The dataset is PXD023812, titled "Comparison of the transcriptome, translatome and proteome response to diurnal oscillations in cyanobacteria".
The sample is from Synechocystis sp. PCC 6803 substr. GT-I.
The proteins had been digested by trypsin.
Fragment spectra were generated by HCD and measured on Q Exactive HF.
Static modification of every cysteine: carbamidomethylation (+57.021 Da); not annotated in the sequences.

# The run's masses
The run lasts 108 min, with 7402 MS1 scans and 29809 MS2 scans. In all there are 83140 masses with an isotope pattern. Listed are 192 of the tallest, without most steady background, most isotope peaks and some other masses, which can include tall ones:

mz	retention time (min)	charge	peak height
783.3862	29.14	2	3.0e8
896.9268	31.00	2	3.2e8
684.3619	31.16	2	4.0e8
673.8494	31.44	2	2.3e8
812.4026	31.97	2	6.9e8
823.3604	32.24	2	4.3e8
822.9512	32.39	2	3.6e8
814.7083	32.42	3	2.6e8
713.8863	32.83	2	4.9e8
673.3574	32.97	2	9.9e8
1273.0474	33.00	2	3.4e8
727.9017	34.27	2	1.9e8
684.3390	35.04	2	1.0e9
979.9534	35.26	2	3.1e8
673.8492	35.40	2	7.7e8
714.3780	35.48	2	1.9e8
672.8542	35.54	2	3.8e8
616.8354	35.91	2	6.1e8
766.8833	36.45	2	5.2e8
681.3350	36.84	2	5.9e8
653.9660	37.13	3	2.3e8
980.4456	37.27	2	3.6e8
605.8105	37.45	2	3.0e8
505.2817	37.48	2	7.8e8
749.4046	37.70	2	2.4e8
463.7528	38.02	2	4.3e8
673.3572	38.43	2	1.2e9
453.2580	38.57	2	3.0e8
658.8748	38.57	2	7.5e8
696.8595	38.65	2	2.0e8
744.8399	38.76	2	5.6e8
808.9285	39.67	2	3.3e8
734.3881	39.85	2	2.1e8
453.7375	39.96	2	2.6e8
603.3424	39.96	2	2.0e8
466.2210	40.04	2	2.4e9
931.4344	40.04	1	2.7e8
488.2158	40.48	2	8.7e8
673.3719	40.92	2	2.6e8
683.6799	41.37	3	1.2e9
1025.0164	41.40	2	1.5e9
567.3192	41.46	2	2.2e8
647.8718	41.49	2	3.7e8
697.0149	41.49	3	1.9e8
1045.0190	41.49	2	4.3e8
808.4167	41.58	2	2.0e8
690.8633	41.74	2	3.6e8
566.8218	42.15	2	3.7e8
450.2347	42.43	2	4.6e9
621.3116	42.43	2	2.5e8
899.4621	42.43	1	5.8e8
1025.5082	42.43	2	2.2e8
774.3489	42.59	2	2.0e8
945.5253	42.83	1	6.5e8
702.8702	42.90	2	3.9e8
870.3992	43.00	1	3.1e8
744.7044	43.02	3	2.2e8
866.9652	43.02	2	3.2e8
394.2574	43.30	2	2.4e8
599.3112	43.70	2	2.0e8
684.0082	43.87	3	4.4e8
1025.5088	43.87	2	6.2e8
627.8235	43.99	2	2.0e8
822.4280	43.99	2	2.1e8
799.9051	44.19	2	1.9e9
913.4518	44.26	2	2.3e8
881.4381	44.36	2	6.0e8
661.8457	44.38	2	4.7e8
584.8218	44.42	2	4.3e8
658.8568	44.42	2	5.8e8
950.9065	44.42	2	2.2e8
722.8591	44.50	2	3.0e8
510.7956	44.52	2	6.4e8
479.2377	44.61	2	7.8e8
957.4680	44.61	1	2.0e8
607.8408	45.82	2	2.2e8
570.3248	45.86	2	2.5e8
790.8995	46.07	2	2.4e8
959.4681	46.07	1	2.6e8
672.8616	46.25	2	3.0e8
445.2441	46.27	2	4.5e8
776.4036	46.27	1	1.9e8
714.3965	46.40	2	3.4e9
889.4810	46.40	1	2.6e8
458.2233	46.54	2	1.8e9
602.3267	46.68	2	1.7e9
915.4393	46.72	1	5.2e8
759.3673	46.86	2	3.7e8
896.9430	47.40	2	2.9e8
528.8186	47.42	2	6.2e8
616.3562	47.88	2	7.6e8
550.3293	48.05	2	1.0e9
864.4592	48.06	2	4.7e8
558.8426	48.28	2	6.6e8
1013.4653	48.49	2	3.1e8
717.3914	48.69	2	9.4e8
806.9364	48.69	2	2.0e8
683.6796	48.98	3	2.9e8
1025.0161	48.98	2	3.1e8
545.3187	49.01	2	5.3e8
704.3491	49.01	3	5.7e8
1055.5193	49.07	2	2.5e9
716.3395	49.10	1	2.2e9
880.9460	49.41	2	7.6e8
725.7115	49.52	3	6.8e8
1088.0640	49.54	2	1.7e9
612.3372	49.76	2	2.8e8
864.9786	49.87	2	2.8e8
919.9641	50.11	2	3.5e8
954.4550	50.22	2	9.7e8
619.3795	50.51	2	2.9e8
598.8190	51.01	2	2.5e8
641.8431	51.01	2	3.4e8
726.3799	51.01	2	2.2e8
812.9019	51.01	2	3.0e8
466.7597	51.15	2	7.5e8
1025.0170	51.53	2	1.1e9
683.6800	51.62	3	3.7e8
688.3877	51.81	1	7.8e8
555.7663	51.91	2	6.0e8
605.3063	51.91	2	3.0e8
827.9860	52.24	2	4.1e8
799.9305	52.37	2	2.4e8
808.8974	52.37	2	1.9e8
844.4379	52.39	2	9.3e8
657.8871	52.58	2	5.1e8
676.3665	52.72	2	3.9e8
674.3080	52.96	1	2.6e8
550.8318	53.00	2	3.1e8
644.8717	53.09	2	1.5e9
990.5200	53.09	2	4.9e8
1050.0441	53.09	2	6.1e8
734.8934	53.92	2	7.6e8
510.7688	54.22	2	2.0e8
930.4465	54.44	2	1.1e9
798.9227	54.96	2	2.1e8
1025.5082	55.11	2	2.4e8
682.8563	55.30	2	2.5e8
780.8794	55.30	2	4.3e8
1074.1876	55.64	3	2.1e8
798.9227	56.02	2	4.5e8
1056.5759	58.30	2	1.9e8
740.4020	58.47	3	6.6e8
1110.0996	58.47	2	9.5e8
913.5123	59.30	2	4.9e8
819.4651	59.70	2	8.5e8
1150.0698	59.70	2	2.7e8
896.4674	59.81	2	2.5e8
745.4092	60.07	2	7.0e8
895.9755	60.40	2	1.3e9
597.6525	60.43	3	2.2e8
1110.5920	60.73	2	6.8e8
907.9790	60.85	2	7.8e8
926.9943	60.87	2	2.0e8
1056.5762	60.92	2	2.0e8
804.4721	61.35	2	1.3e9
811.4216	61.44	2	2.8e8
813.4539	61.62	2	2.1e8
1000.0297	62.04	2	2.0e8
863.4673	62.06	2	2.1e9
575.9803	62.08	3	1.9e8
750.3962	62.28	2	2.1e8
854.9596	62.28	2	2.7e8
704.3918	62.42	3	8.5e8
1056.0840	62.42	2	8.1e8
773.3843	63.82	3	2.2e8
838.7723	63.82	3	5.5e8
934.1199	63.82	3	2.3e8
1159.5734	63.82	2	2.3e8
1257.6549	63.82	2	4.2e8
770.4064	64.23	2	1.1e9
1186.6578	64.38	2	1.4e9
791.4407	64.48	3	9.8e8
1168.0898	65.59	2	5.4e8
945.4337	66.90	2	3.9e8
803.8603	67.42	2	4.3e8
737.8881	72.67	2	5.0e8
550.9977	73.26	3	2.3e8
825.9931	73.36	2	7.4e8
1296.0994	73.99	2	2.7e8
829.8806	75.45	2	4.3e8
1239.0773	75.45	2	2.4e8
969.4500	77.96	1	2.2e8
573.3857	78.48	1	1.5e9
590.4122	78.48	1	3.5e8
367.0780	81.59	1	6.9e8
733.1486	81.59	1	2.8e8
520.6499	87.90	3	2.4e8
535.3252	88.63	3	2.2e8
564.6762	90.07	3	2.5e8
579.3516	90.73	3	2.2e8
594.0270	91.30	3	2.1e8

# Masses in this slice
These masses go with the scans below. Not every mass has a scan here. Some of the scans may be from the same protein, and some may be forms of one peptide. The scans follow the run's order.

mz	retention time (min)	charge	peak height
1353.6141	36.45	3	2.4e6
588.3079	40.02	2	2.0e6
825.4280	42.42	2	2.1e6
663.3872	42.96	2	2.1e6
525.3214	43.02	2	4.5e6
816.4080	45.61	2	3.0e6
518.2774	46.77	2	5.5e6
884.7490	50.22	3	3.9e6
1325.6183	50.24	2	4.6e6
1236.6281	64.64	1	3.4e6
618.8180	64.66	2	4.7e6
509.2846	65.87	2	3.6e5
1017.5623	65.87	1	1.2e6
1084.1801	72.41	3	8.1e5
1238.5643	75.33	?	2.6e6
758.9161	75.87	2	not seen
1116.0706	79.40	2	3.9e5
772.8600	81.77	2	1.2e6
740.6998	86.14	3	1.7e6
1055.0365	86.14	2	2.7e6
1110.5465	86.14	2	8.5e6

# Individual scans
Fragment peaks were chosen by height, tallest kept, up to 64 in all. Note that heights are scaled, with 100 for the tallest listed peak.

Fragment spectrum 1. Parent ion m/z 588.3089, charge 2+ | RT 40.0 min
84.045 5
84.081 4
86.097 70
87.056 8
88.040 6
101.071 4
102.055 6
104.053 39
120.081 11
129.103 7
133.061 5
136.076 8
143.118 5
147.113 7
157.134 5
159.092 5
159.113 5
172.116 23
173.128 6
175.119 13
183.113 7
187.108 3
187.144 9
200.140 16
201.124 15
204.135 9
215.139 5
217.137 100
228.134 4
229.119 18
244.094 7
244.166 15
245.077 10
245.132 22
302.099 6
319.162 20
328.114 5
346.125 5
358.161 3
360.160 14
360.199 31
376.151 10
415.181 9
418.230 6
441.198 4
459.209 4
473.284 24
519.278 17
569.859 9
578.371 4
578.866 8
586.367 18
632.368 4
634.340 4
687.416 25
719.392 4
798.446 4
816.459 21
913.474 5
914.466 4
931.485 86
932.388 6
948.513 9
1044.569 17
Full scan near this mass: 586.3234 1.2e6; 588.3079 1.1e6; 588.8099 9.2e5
Rank 1: MLDETLIGQR - 99%
Peak assignments: 217.137 = a2, 931.485 = y8, 86.097 = immonium L/I, 104.053 = immonium M, 360.199 = y3, 687.416 = y6, 473.284 = y4, 245.132 = b2, 816.459 = y7, 229.119 = internal LD, 586.367 = y5, 1044.569 = y9, 201.124 = internal LD-CO, 360.160 = b3, 175.119 = y1, 245.077 = internal DE, 187.144 = internal TL-CO, 88.040 = immonium D, 102.055 = immonium E, 215.139 = internal TL, 913.474 = y8-H2O, 84.045 = immonium E-H2O, 328.114 = internal DET-H2O, 346.125 = internal DET, 459.209 = internal LDET, 101.071 = immonium Q, 798.446 = y7-H2O, 914.466 = y8-NH3, 358.161 = internal LDE

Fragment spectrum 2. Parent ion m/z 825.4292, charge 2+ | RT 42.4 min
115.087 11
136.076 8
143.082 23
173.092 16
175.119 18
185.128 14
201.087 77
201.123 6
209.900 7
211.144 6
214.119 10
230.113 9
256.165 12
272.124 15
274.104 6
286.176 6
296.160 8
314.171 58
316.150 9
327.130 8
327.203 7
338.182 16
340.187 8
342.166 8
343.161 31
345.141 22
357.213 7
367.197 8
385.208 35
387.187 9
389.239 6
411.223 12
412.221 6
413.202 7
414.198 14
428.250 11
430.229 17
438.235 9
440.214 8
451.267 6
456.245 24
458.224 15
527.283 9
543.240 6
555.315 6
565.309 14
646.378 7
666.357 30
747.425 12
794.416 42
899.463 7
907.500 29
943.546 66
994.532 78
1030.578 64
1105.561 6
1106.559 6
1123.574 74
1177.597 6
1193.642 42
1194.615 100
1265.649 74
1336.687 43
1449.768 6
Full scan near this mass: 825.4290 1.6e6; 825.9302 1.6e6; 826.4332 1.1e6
Rank 1: AEIAAAESLQTNLYR - 99%
Peak assignments: 1194.615 = y10, 994.532 = y8, 201.087 = b2, 1123.574 = y9, 1265.649 = y11, 314.171 = b3, 1336.687 = y12, 794.416 = y6, 385.208 = b4, 343.161 = internal AAAE, 666.357 = y5, 907.500 = y7, 456.245 = b5, 143.082 = internal AA, 175.119 = y1, 430.229 = internal SLQT, 338.182 = y2, 173.092 = a2, 272.124 = internal AAE, 458.224 = internal ESLQ, 185.128 = internal IA, 565.309 = y4, 256.165 = internal IAA, 428.250 = a5, 115.087 = internal AA-CO, 214.119 = internal AAA, 230.113 = internal QT, 438.235 = b5-H2O, 527.283 = b6, 296.160 = b3-H2O, 136.076 = immonium Y, 367.197 = b4-H2O, 357.213 = a4, 327.203 = internal IAAA, 451.267 = y3, 1106.559 = y9-H2O 13C, 286.176 = a3, 1105.561 = y9-H2O, 1449.768 = y13, 201.123 = internal SL

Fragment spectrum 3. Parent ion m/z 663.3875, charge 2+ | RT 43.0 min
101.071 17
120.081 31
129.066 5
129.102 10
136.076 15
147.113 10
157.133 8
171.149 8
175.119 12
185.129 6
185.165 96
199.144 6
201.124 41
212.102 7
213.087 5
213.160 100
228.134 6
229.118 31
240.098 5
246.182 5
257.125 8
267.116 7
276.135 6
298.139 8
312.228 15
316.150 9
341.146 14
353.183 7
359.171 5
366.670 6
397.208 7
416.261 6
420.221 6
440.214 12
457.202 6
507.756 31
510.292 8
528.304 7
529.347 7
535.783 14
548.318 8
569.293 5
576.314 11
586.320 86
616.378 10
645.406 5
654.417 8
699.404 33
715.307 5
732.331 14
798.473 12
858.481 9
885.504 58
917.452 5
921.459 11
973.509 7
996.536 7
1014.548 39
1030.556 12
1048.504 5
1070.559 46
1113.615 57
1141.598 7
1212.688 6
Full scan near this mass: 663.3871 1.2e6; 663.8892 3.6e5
Rank 1: IVVESVLPNEVK - 99%
Peak assignments: 213.160 = b2, 185.165 = a2, 586.320 = y5, 885.504 = y8, 1113.615 = y10, 201.124 = internal VE-CO, 1014.548 = y9, 699.404 = y6, 229.118 = internal VE, 312.228 = b3, 341.146 = internal PNE, 440.214 = internal PNEV, 798.473 = y7, 147.113 = y1, 129.102 = y1-H2O, 316.150 = internal VES, 298.139 = internal VES-H2O, 171.149 = internal VV-CO, 510.292 = b5-H2O, 996.536 = y9-H2O, 528.304 = b5, 212.102 = internal PN, 199.144 = internal VV, 1212.688 = y11, 569.293 = y5-NH3, 246.182 = y2

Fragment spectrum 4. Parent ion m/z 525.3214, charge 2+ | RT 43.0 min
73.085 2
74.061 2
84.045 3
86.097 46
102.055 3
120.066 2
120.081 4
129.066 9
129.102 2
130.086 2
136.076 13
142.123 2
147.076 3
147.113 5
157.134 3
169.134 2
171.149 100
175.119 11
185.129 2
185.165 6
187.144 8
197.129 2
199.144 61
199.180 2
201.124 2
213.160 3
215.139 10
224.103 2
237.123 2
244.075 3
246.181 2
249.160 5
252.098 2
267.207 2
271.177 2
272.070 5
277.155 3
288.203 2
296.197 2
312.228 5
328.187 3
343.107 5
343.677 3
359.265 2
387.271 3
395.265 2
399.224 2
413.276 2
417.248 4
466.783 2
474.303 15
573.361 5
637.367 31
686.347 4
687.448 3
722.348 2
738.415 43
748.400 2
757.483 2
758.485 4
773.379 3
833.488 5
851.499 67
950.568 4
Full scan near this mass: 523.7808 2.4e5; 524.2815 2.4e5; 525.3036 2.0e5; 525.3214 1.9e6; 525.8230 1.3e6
Rank 1: VVLTYSVLR - 99%
Peak assignments: 171.149 = a2, 851.499 = y7, 199.144 = b2, 86.097 = immonium L/I, 738.415 = y6, 637.367 = y5, 474.303 = y4, 136.076 = immonium Y, 175.119 = y1, 215.139 = internal LT, 187.144 = internal LT-CO, 185.165 = internal VL-CO, 312.228 = b3, 833.488 = y7-H2O, 950.568 = y8, 417.248 = y7-H2O++, 213.160 = internal VL, 387.271 = y3, 288.203 = y2, 466.783 = y8-H2O++, 197.129 = internal LT-H2O, 271.177 = y2-NH3, 413.276 = b4, 74.061 = immonium T, 395.265 = b4-H2O

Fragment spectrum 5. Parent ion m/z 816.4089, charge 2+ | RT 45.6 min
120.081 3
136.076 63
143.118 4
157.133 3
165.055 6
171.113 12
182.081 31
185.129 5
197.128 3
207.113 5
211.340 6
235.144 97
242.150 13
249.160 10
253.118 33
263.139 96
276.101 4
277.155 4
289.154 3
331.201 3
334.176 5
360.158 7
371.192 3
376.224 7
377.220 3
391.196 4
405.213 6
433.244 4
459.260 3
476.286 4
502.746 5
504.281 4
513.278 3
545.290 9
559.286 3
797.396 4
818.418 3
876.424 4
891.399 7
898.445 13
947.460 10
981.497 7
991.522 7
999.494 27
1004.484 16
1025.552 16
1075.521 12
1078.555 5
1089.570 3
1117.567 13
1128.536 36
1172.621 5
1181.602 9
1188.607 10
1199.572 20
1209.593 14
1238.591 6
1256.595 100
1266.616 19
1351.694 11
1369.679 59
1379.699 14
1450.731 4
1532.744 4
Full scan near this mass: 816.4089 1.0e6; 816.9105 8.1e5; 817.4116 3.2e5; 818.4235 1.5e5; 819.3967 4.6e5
Rank 1: VYLGAETTRSMGLAY - 99%
Peak assignments: 1256.595 = y12, 235.144 = a2, 263.139 = b2, 136.076 = immonium Y, 1369.679 = y13, 1128.536 = y10, 253.118 = y2, 182.081 = y1, 999.494 = y9, 1199.572 = y11, 1266.616 = b12, 1209.593 = b11, 1379.699 = b13, 898.445 = y8, 242.150 = internal LGA, 171.113 = internal LG, 249.160 = internal YL-CO, 1181.602 = a11, 991.522 = b9, 376.224 = b3, 405.213 = y4-H2O, 1238.591 = y12-H2O, 334.176 = internal YLG, 1078.555 = b10, 185.129 = internal LA, 277.155 = internal YL, 1532.744 = y14, 797.396 = y7, 143.118 = internal LG-CO, 1450.731 = b14, 276.101 = internal SMG, 433.244 = b4, 504.281 = b5, 476.286 = a5, 157.133 = internal LA-CO, 371.192 = internal LGAE

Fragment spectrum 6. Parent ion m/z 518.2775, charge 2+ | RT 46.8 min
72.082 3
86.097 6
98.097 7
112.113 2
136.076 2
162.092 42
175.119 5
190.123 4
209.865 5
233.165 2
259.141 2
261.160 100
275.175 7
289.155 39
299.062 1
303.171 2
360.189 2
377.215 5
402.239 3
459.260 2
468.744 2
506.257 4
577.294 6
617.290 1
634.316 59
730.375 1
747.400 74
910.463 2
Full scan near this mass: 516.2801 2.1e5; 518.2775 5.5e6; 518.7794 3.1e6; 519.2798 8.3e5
Rank 1: (+26)-VYLGAETTR - 85%
Peak assignments: 261.160 = a2, 747.400 = y7, 634.316 = y6, 289.155 = b2, 98.097 = a1, 577.294 = y5, 86.097 = immonium L/I, 377.215 = y3, 175.119 = y1, 506.257 = y4, 72.082 = immonium V, 402.239 = b3, 136.076 = immonium Y, 459.260 = b4, 360.189 = y3-NH3, 910.463 = y8, 259.141 = y2-NH3, 617.290 = y6-NH3, 730.375 = y7-NH3

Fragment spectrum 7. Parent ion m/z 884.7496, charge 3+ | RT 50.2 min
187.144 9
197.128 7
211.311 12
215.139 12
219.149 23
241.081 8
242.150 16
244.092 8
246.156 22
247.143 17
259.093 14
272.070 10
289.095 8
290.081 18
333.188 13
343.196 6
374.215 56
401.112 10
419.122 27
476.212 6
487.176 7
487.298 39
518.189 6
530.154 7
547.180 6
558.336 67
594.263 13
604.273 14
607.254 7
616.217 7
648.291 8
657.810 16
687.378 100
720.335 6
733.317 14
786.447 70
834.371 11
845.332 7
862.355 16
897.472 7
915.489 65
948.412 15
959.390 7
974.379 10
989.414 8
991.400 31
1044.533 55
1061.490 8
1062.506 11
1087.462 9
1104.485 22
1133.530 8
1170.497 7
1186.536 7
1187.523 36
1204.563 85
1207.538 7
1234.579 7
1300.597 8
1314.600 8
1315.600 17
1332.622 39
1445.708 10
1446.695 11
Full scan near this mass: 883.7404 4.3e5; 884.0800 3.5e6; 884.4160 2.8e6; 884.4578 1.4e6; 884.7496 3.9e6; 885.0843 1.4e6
Rank 1: FVNDQEEELTLQCEEVEAIQAR as its M+2 isotope - 99%
Peak assignments: 687.378 = y6, 1204.563 = y10, 786.447 = y7, 558.336 = y5, 915.489 = y8, 374.215 = y3, 1044.533 = y9, 487.298 = y4, 1332.622 = y11, 1187.523 = b10-H2O, 991.400 = b8, 419.122 = internal CEE, 219.149 = a2, 1104.485 = b9, 246.156 = y2, 290.081 = internal CE, 1315.600 = y11-NH3, 247.143 = b2, 242.150 = internal LQ, 862.355 = b7, 657.810 = y11-H2O++, 259.093 = internal EE, 604.273 = b5, 733.317 = b6, 333.188 = a3, 215.139 = internal LT, 272.070 = internal CE-H2O, 401.112 = internal CEE-H2O, 1445.708 = y12, 974.379 = b8-NH3, 187.144 = internal LT-CO, 1087.462 = b9-NH3, 244.092 = internal DQ, 1300.597 = b11-H2O, 289.095 = internal QC, 241.081 = internal EE-H2O, 1314.600 = y11-H2O, 845.332 = b7-NH3, 487.176 = internal NDQE, 197.128 = internal LT-H2O, 897.472 = y8-H2O, 343.196 = internal TLQ, 547.180 = internal QCEE, 518.189 = internal CEEV, 476.212 = b4

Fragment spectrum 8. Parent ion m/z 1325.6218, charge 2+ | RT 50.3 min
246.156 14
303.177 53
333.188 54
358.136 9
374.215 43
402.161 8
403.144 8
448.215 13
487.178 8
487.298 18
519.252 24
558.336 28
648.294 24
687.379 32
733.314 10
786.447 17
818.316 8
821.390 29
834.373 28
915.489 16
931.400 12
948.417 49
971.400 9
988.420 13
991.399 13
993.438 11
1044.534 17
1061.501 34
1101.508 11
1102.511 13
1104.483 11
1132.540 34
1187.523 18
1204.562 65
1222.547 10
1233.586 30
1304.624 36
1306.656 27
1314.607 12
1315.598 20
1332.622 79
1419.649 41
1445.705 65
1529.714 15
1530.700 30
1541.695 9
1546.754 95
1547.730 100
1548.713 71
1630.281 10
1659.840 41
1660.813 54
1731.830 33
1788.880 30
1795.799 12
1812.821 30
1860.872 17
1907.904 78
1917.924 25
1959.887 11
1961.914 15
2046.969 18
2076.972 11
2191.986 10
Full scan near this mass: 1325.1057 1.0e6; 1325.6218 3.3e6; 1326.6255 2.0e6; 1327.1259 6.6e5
Rank 1: FVNDQEEELTLQCEEVEAIQAR - 99%
Peak assignments: 1546.754 = y13, 1332.622 = y11, 1204.562 = y10, 1445.705 = y12, 333.188 = a3, 374.215 = y3, 1659.840 = y14, 687.379 = y6, 1788.880 = y15, 558.336 = y5, 1917.924 = y16, 1315.598 = y11-NH3, 1187.523 = b10-H2O, 487.298 = y4, 2046.969 = y17, 1044.534 = y9, 786.447 = y7, 915.489 = y8, 1529.714 = y13-NH3, 246.156 = y2, 991.399 = b8, 1314.607 = y11-H2O, 1104.483 = b9, 733.314 = b6, 358.136 = internal NDQ, 487.178 = internal NDQE

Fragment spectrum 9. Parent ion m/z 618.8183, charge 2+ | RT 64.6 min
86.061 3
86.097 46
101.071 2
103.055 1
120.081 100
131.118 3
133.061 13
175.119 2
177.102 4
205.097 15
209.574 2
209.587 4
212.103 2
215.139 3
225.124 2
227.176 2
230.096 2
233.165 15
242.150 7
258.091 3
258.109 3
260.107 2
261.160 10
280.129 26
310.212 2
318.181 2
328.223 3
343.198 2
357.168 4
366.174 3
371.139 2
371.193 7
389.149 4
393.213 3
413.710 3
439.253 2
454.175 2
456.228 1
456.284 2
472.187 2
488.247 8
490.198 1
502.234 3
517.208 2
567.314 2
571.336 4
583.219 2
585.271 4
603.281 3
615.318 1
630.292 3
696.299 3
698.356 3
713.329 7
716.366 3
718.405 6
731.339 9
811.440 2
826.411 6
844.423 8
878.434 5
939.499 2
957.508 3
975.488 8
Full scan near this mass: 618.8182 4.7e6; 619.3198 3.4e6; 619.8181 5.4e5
Rank 1: LQEMQTLLFGG - 99%
Peak assignments: 120.081 = immonium F, 86.097 = immonium L/I, 280.129 = y3, 233.165 = internal LF-CO, 205.097 = internal FG, 133.061 = y2, 261.160 = internal LF, 731.339 = b6, 844.423 = b7, 713.329 = b6-H2O, 242.150 = b2, 371.193 = b3, 826.411 = b7-H2O, 389.149 = internal QEM, 177.102 = internal FG-CO, 328.223 = internal TLL, 215.139 = internal TL, 258.109 = internal QE, 957.508 = b8, 502.234 = b4, 630.292 = b5, 393.213 = y4, 101.071 = immonium Q, 939.499 = b8-H2O, 225.124 = b2-NH3, 260.107 = internal MQ, 310.212 = internal TLL-H2O, 343.198 = a3, 227.176 = internal LL, 371.139 = internal QEM-H2O, 456.284 = internal QTLL, 517.208 = internal QEMQ, 318.181 = internal LFG, 490.198 = internal EMQT

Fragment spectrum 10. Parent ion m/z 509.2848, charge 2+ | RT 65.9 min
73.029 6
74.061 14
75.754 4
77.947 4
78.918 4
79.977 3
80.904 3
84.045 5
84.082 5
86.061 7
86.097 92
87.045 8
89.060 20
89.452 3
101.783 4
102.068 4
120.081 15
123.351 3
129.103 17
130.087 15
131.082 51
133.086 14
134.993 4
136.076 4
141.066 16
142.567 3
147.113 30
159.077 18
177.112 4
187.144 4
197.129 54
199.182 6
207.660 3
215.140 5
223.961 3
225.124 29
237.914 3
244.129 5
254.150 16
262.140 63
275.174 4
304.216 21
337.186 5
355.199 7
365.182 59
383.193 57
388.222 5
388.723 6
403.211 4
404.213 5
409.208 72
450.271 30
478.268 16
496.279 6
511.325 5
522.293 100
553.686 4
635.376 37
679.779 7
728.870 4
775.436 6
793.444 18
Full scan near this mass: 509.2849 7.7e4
Rank 1: (pyro)-QLGTILFDK - 99%
Peak assignments: 522.293 = y4, 86.097 = immonium L/I, 409.208 = y3, 262.140 = y2, 365.182 = b4-H2O, 383.193 = b4, 197.129 = a2, 131.082 = internal GT-CO, 635.376 = y5, 147.113 = y1, 225.124 = b2, 159.077 = internal GT, 793.444 = y7, 129.103 = y1-H2O, 254.150 = a3, 478.268 = b5-H2O, 141.066 = internal GT-H2O, 120.081 = immonium F, 130.087 = y1-NH3, 74.061 = immonium T, 355.199 = a4, 775.436 = y7-H2O, 496.279 = b5, 84.082 = immonium K-NH3, 215.140 = internal TI, 84.045 = a1, 244.129 = y2-H2O, 388.222 = y7-H2O++, 187.144 = internal TI-CO

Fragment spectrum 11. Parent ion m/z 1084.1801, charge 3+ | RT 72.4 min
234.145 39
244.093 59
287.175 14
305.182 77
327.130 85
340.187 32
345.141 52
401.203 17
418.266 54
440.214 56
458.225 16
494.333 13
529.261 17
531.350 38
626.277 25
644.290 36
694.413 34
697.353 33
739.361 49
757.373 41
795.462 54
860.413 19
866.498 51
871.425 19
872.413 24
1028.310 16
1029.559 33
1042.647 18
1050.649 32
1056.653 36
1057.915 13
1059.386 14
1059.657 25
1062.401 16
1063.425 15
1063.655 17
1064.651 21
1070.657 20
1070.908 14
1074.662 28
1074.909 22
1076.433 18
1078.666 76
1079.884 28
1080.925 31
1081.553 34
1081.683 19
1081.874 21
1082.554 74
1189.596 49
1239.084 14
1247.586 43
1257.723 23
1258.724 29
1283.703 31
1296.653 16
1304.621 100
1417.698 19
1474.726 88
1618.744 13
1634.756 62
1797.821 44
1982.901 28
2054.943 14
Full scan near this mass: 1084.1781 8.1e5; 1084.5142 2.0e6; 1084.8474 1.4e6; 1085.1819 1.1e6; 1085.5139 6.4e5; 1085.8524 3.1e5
Rank 1: DQTIADLPLETAGQYCGLDCYATYLLASK - 99%
Peak assignments: 1304.621 = y11, 1474.726 = y13, 327.130 = b3-H2O, 305.182 = y3, 1634.756 = y14, 244.093 = b2, 440.214 = b4-H2O, 418.266 = y4, 795.462 = y7, 345.141 = b3, 866.498 = y8, 1189.596 = y10, 739.361 = b7-H2O, 1797.821 = y15, 1247.586 = y22++, 757.373 = b7, 234.145 = y2, 531.350 = y5, 644.290 = b6, 694.413 = y6, 1029.559 = y9, 340.187 = internal PLE, 1982.901 = y17, 626.277 = b6-H2O, 1417.698 = y12, 529.261 = b5, 401.203 = internal TIAD, 458.225 = b4, 287.175 = y3-H2O, 1239.084 = y22-NH3++

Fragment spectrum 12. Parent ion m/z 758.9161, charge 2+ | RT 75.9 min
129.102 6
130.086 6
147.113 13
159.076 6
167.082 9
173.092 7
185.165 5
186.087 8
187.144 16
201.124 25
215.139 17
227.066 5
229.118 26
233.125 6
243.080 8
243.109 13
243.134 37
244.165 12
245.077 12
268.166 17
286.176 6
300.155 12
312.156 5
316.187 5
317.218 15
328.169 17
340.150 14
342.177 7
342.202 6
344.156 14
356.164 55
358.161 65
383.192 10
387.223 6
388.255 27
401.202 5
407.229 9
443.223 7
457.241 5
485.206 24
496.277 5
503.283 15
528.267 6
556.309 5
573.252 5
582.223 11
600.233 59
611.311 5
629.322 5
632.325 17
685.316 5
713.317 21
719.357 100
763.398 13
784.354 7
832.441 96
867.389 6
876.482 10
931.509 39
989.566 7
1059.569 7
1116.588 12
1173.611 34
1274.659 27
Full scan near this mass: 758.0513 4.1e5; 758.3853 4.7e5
Rank 1: DLLGEILGN(deam)AIYPK - 85%
Peak assignments: 229.118 = b2, 201.124 = a2, 503.283 = y4-NH3, 763.398 = y7, 147.113 = y1, 244.165 = y2, 876.482 = y8, 407.229 = y3, 989.566 = y9, 528.267 = b5, 130.086 = y1-NH3, 129.102 = y1-H2O, 342.202 = b3

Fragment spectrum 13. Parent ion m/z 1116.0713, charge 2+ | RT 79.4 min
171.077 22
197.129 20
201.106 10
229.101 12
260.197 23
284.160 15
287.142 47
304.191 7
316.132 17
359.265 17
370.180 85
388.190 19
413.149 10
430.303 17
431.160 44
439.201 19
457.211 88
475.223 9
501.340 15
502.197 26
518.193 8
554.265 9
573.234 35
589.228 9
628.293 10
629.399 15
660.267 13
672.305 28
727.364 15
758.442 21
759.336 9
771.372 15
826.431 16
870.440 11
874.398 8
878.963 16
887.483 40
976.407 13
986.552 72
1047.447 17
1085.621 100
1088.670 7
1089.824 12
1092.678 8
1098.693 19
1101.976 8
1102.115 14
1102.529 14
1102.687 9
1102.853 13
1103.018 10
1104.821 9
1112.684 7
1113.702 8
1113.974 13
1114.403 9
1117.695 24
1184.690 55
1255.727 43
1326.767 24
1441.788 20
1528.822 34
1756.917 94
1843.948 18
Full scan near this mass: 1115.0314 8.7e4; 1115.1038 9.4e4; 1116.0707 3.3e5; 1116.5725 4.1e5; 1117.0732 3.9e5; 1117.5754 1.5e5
Rank 1: (ac)-MLTSPMSDAAVVVEEQAAVLK - 99%
Peak assignments: 1085.621 = y10, 1756.917 = y17, 457.211 = b4-H2O, 370.180 = b3-H2O, 986.552 = y9, 1184.690 = y11, 287.142 = b2, 431.160 = internal PMSD, 1255.727 = y12, 887.483 = y8, 573.234 = internal PMSDAA, 1528.822 = y15, 502.197 = internal PMSDA, 1326.767 = y13, 260.197 = y2, 758.442 = y7, 1441.788 = y14, 388.190 = b3, 1843.948 = y18, 430.303 = y4, 1047.447 = b10, 359.265 = y3, 316.132 = internal SPM, 878.963 = y17++, 501.340 = y5, 629.399 = y6, 976.407 = b9, 229.101 = internal PM, 201.106 = internal PM-CO, 475.223 = b4, 554.265 = b5-H2O

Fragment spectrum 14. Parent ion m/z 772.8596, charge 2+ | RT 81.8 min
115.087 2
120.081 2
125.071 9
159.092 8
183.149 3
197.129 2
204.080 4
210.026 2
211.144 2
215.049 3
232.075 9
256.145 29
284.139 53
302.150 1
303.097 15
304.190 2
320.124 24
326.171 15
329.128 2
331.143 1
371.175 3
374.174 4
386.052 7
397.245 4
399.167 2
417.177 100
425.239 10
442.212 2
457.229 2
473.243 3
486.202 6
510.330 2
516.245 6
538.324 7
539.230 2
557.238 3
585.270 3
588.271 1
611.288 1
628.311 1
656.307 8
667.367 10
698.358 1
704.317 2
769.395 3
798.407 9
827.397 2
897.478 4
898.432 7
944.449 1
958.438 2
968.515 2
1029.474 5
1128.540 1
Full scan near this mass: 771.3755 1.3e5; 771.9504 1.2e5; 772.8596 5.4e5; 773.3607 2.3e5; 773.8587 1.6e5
Rank 1: ACPLDVLEMVPWD - 99%
Peak assignments: 417.177 = y3, 284.139 = internal PW, 256.145 = internal PW-CO, 320.124 = y2, 326.171 = internal PLD, 425.239 = internal PLDV, 667.367 = internal PLDVLE, 232.075 = b2, 656.307 = b6, 159.092 = immonium W, 538.324 = internal PLDVL, 898.432 = b8, 486.202 = internal CPLD, 516.245 = y4, 1029.474 = b9, 374.174 = internal LEM, 204.080 = a2, 473.243 = internal VLEM, 769.395 = b7, 183.149 = internal PL-CO, 557.238 = b5, 371.175 = internal CPL, 539.230 = b5-H2O, 399.167 = y3-H2O, 442.212 = b4, 457.229 = internal DVLE, 211.144 = internal PL, 197.129 = internal VP, 329.128 = b3, 628.311 = a6, 1128.540 = b10

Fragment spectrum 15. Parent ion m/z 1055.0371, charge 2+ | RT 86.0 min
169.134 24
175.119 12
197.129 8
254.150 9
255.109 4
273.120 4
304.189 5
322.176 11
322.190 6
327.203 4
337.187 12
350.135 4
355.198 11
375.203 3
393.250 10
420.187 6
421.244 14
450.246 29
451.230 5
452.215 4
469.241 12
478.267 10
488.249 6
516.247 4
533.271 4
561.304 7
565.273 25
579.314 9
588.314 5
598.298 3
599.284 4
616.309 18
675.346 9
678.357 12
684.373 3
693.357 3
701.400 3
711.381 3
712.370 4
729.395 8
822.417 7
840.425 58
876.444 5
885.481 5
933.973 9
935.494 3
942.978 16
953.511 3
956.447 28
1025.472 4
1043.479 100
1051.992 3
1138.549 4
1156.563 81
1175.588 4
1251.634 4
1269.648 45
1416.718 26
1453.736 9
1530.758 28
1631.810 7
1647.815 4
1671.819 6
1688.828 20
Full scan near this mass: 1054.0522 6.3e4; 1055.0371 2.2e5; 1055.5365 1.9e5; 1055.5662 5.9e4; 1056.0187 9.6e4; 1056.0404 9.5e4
Rank 1: (pyro)-QLPVGTNFLLSDYLDQFR - 99%
Peak assignments: 1043.479 = y8, 1156.563 = y9, 840.425 = b8, 1269.648 = y10, 450.246 = y3, 1530.758 = y12, 956.447 = y7, 1416.718 = y11, 565.273 = y4, 1688.828 = y14, 616.309 = internal PVGTNF, 942.978 = y16++, 421.244 = b4, 678.357 = y5, 469.241 = internal PVGTN, 175.119 = y1, 355.198 = internal PVGT, 322.176 = b3, 393.250 = a4, 478.267 = b5, 675.346 = b7-H2O, 579.314 = b6, 933.973 = y16-H2O++, 254.150 = internal PVG, 197.129 = a2, 561.304 = b6-H2O, 1631.810 = y13, 822.417 = b8-H2O, 420.187 = internal GTNF, 322.190 = y2, 1138.549 = y9-H2O, 1251.634 = b12-NH3, 273.120 = internal GTN, 1025.472 = y8-H2O, 255.109 = internal GTN-H2O, 693.357 = b7, 935.494 = b9-H2O, 953.511 = b9, 375.203 = internal NFL

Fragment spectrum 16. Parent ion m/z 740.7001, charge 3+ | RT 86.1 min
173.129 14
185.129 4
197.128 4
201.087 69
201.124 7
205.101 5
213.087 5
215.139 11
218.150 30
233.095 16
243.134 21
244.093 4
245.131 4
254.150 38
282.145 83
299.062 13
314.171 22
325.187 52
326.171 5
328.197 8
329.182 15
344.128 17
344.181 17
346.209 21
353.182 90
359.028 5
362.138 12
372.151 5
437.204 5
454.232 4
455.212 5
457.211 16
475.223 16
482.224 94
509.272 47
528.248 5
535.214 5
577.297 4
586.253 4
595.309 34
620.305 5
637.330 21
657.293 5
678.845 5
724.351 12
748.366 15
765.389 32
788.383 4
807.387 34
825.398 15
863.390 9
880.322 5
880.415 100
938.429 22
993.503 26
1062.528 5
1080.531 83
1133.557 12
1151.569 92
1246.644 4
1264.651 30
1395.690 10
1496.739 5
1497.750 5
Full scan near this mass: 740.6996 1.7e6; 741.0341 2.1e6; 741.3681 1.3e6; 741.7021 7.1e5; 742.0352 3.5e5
Rank 1: (pyro)-QGLAEIETMIASLDQQYQAK - 99%
Peak assignments: 880.415 = y7, 482.224 = b5, 1151.569 = y10, 353.182 = b4, 282.145 = b3, 1080.531 = y9, 201.087 = internal AE, 325.187 = a4, 509.272 = y4, 254.150 = a3, 807.387 = b8-H2O, 595.309 = b6, 765.389 = y6, 1264.651 = y11, 218.150 = y2, 993.503 = y8, 938.429 = b9-H2O, 314.171 = internal LAE, 346.209 = y3, 243.134 = internal EI, 637.330 = y5, 344.181 = internal IET, 344.128 = internal ETM-H2O, 475.223 = internal IETM, 233.095 = internal TM, 748.366 = y6-NH3, 825.398 = b8, 329.182 = y3-NH3, 724.351 = b7, 1133.557 = y10-H2O, 362.138 = internal ETM, 215.139 = internal EI-CO, 1395.690 = y12, 863.390 = y7-NH3, 328.197 = y3-H2O, 201.124 = y2-NH3, 1062.528 = y9-H2O, 1497.750 = y13 13C, 1496.739 = y13, 326.171 = internal IET-H2O, 535.214 = internal DQQY, 205.101 = internal TM-CO, 620.305 = y5-NH3, 372.151 = internal DQQ, 245.131 = internal MI, 454.232 = a5, 577.297 = b6-H2O, 244.093 = internal DQ, 185.129 = internal LA, 1246.644 = y11-H2O

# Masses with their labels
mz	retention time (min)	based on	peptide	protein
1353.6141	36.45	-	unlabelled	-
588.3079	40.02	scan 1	MLDETLIGQR	Slr1301 protein (P72839)
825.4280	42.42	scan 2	AEIAAAESLQTNLYR	Slr1301 protein (P72839)
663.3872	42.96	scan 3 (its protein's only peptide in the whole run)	IVVESVLPNEVK	Sll1714 protein (P73416) (rests on one peptide)
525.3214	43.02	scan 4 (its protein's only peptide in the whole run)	VVLTYSVLR	Sll1507 protein (P72989) (rests on one peptide)
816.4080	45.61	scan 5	VYLGAETTRSMGLAY	psaC
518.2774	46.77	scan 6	(+26)-VYLGAETTR	psaC
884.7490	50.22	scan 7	FVNDQEEELTLQCEEVEAIQAR as its M+2 isotope	Slr1301 protein (P72839)
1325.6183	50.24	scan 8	FVNDQEEELTLQCEEVEAIQAR	Slr1301 protein (P72839)
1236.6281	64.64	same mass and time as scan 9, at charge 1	LQEMQTLLFGG	Slr1301 protein (P72839)
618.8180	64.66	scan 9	LQEMQTLLFGG	Slr1301 protein (P72839)
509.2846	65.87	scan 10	(pyro)-QLGTILFDK	polA
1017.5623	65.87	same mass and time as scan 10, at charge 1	(pyro)-QLGTILFDK	polA
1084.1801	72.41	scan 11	DQTIADLPLETAGQYCGLDCYATYLLASK	polA
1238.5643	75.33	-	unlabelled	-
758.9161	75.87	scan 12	DLLGEILGN(deam)AIYPK	polA
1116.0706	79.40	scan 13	(ac)-MLTSPMSDAAVVVEEQAAVLK	Sll0413 protein (Q55114)
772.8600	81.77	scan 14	ACPLDVLEMVPWD	psaC
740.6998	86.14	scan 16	(pyro)-QGLAEIETMIASLDQQYQAK	Slr1301 protein (P72839)
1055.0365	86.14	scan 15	(pyro)-QLPVGTNFLLSDYLDQFR	Sll0413 protein (Q55114)
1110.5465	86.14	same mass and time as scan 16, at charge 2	(pyro)-QGLAEIETMIASLDQQYQAK	Slr1301 protein (P72839)

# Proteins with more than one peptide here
- Scans 1, 2, 7, 8, 9 and 16: 5 peptides of Slr1301 protein (slr1301, P72839). These scans cover residues 282-296, 340-361, 386-395, 460-479 and 525-535 of its 535 residues.
- Scans 5, 6 and 14: 3 peptides of Photosystem I iron-sulfur center (psaC, P32422). These scans cover residues 20-32 and 67-81 of its 81 residues.
- Scans 10, 11 and 12: 3 peptides of DNA polymerase I (polA, Q55971). These scans cover residues 448-461, 526-554 and 628-636 of its 986 residues.
- Scans 13 and 15: 2 peptides of Sll0413 protein (sll0413, Q55114). These scans cover residues 1-21 and 133-150 of its 207 residues.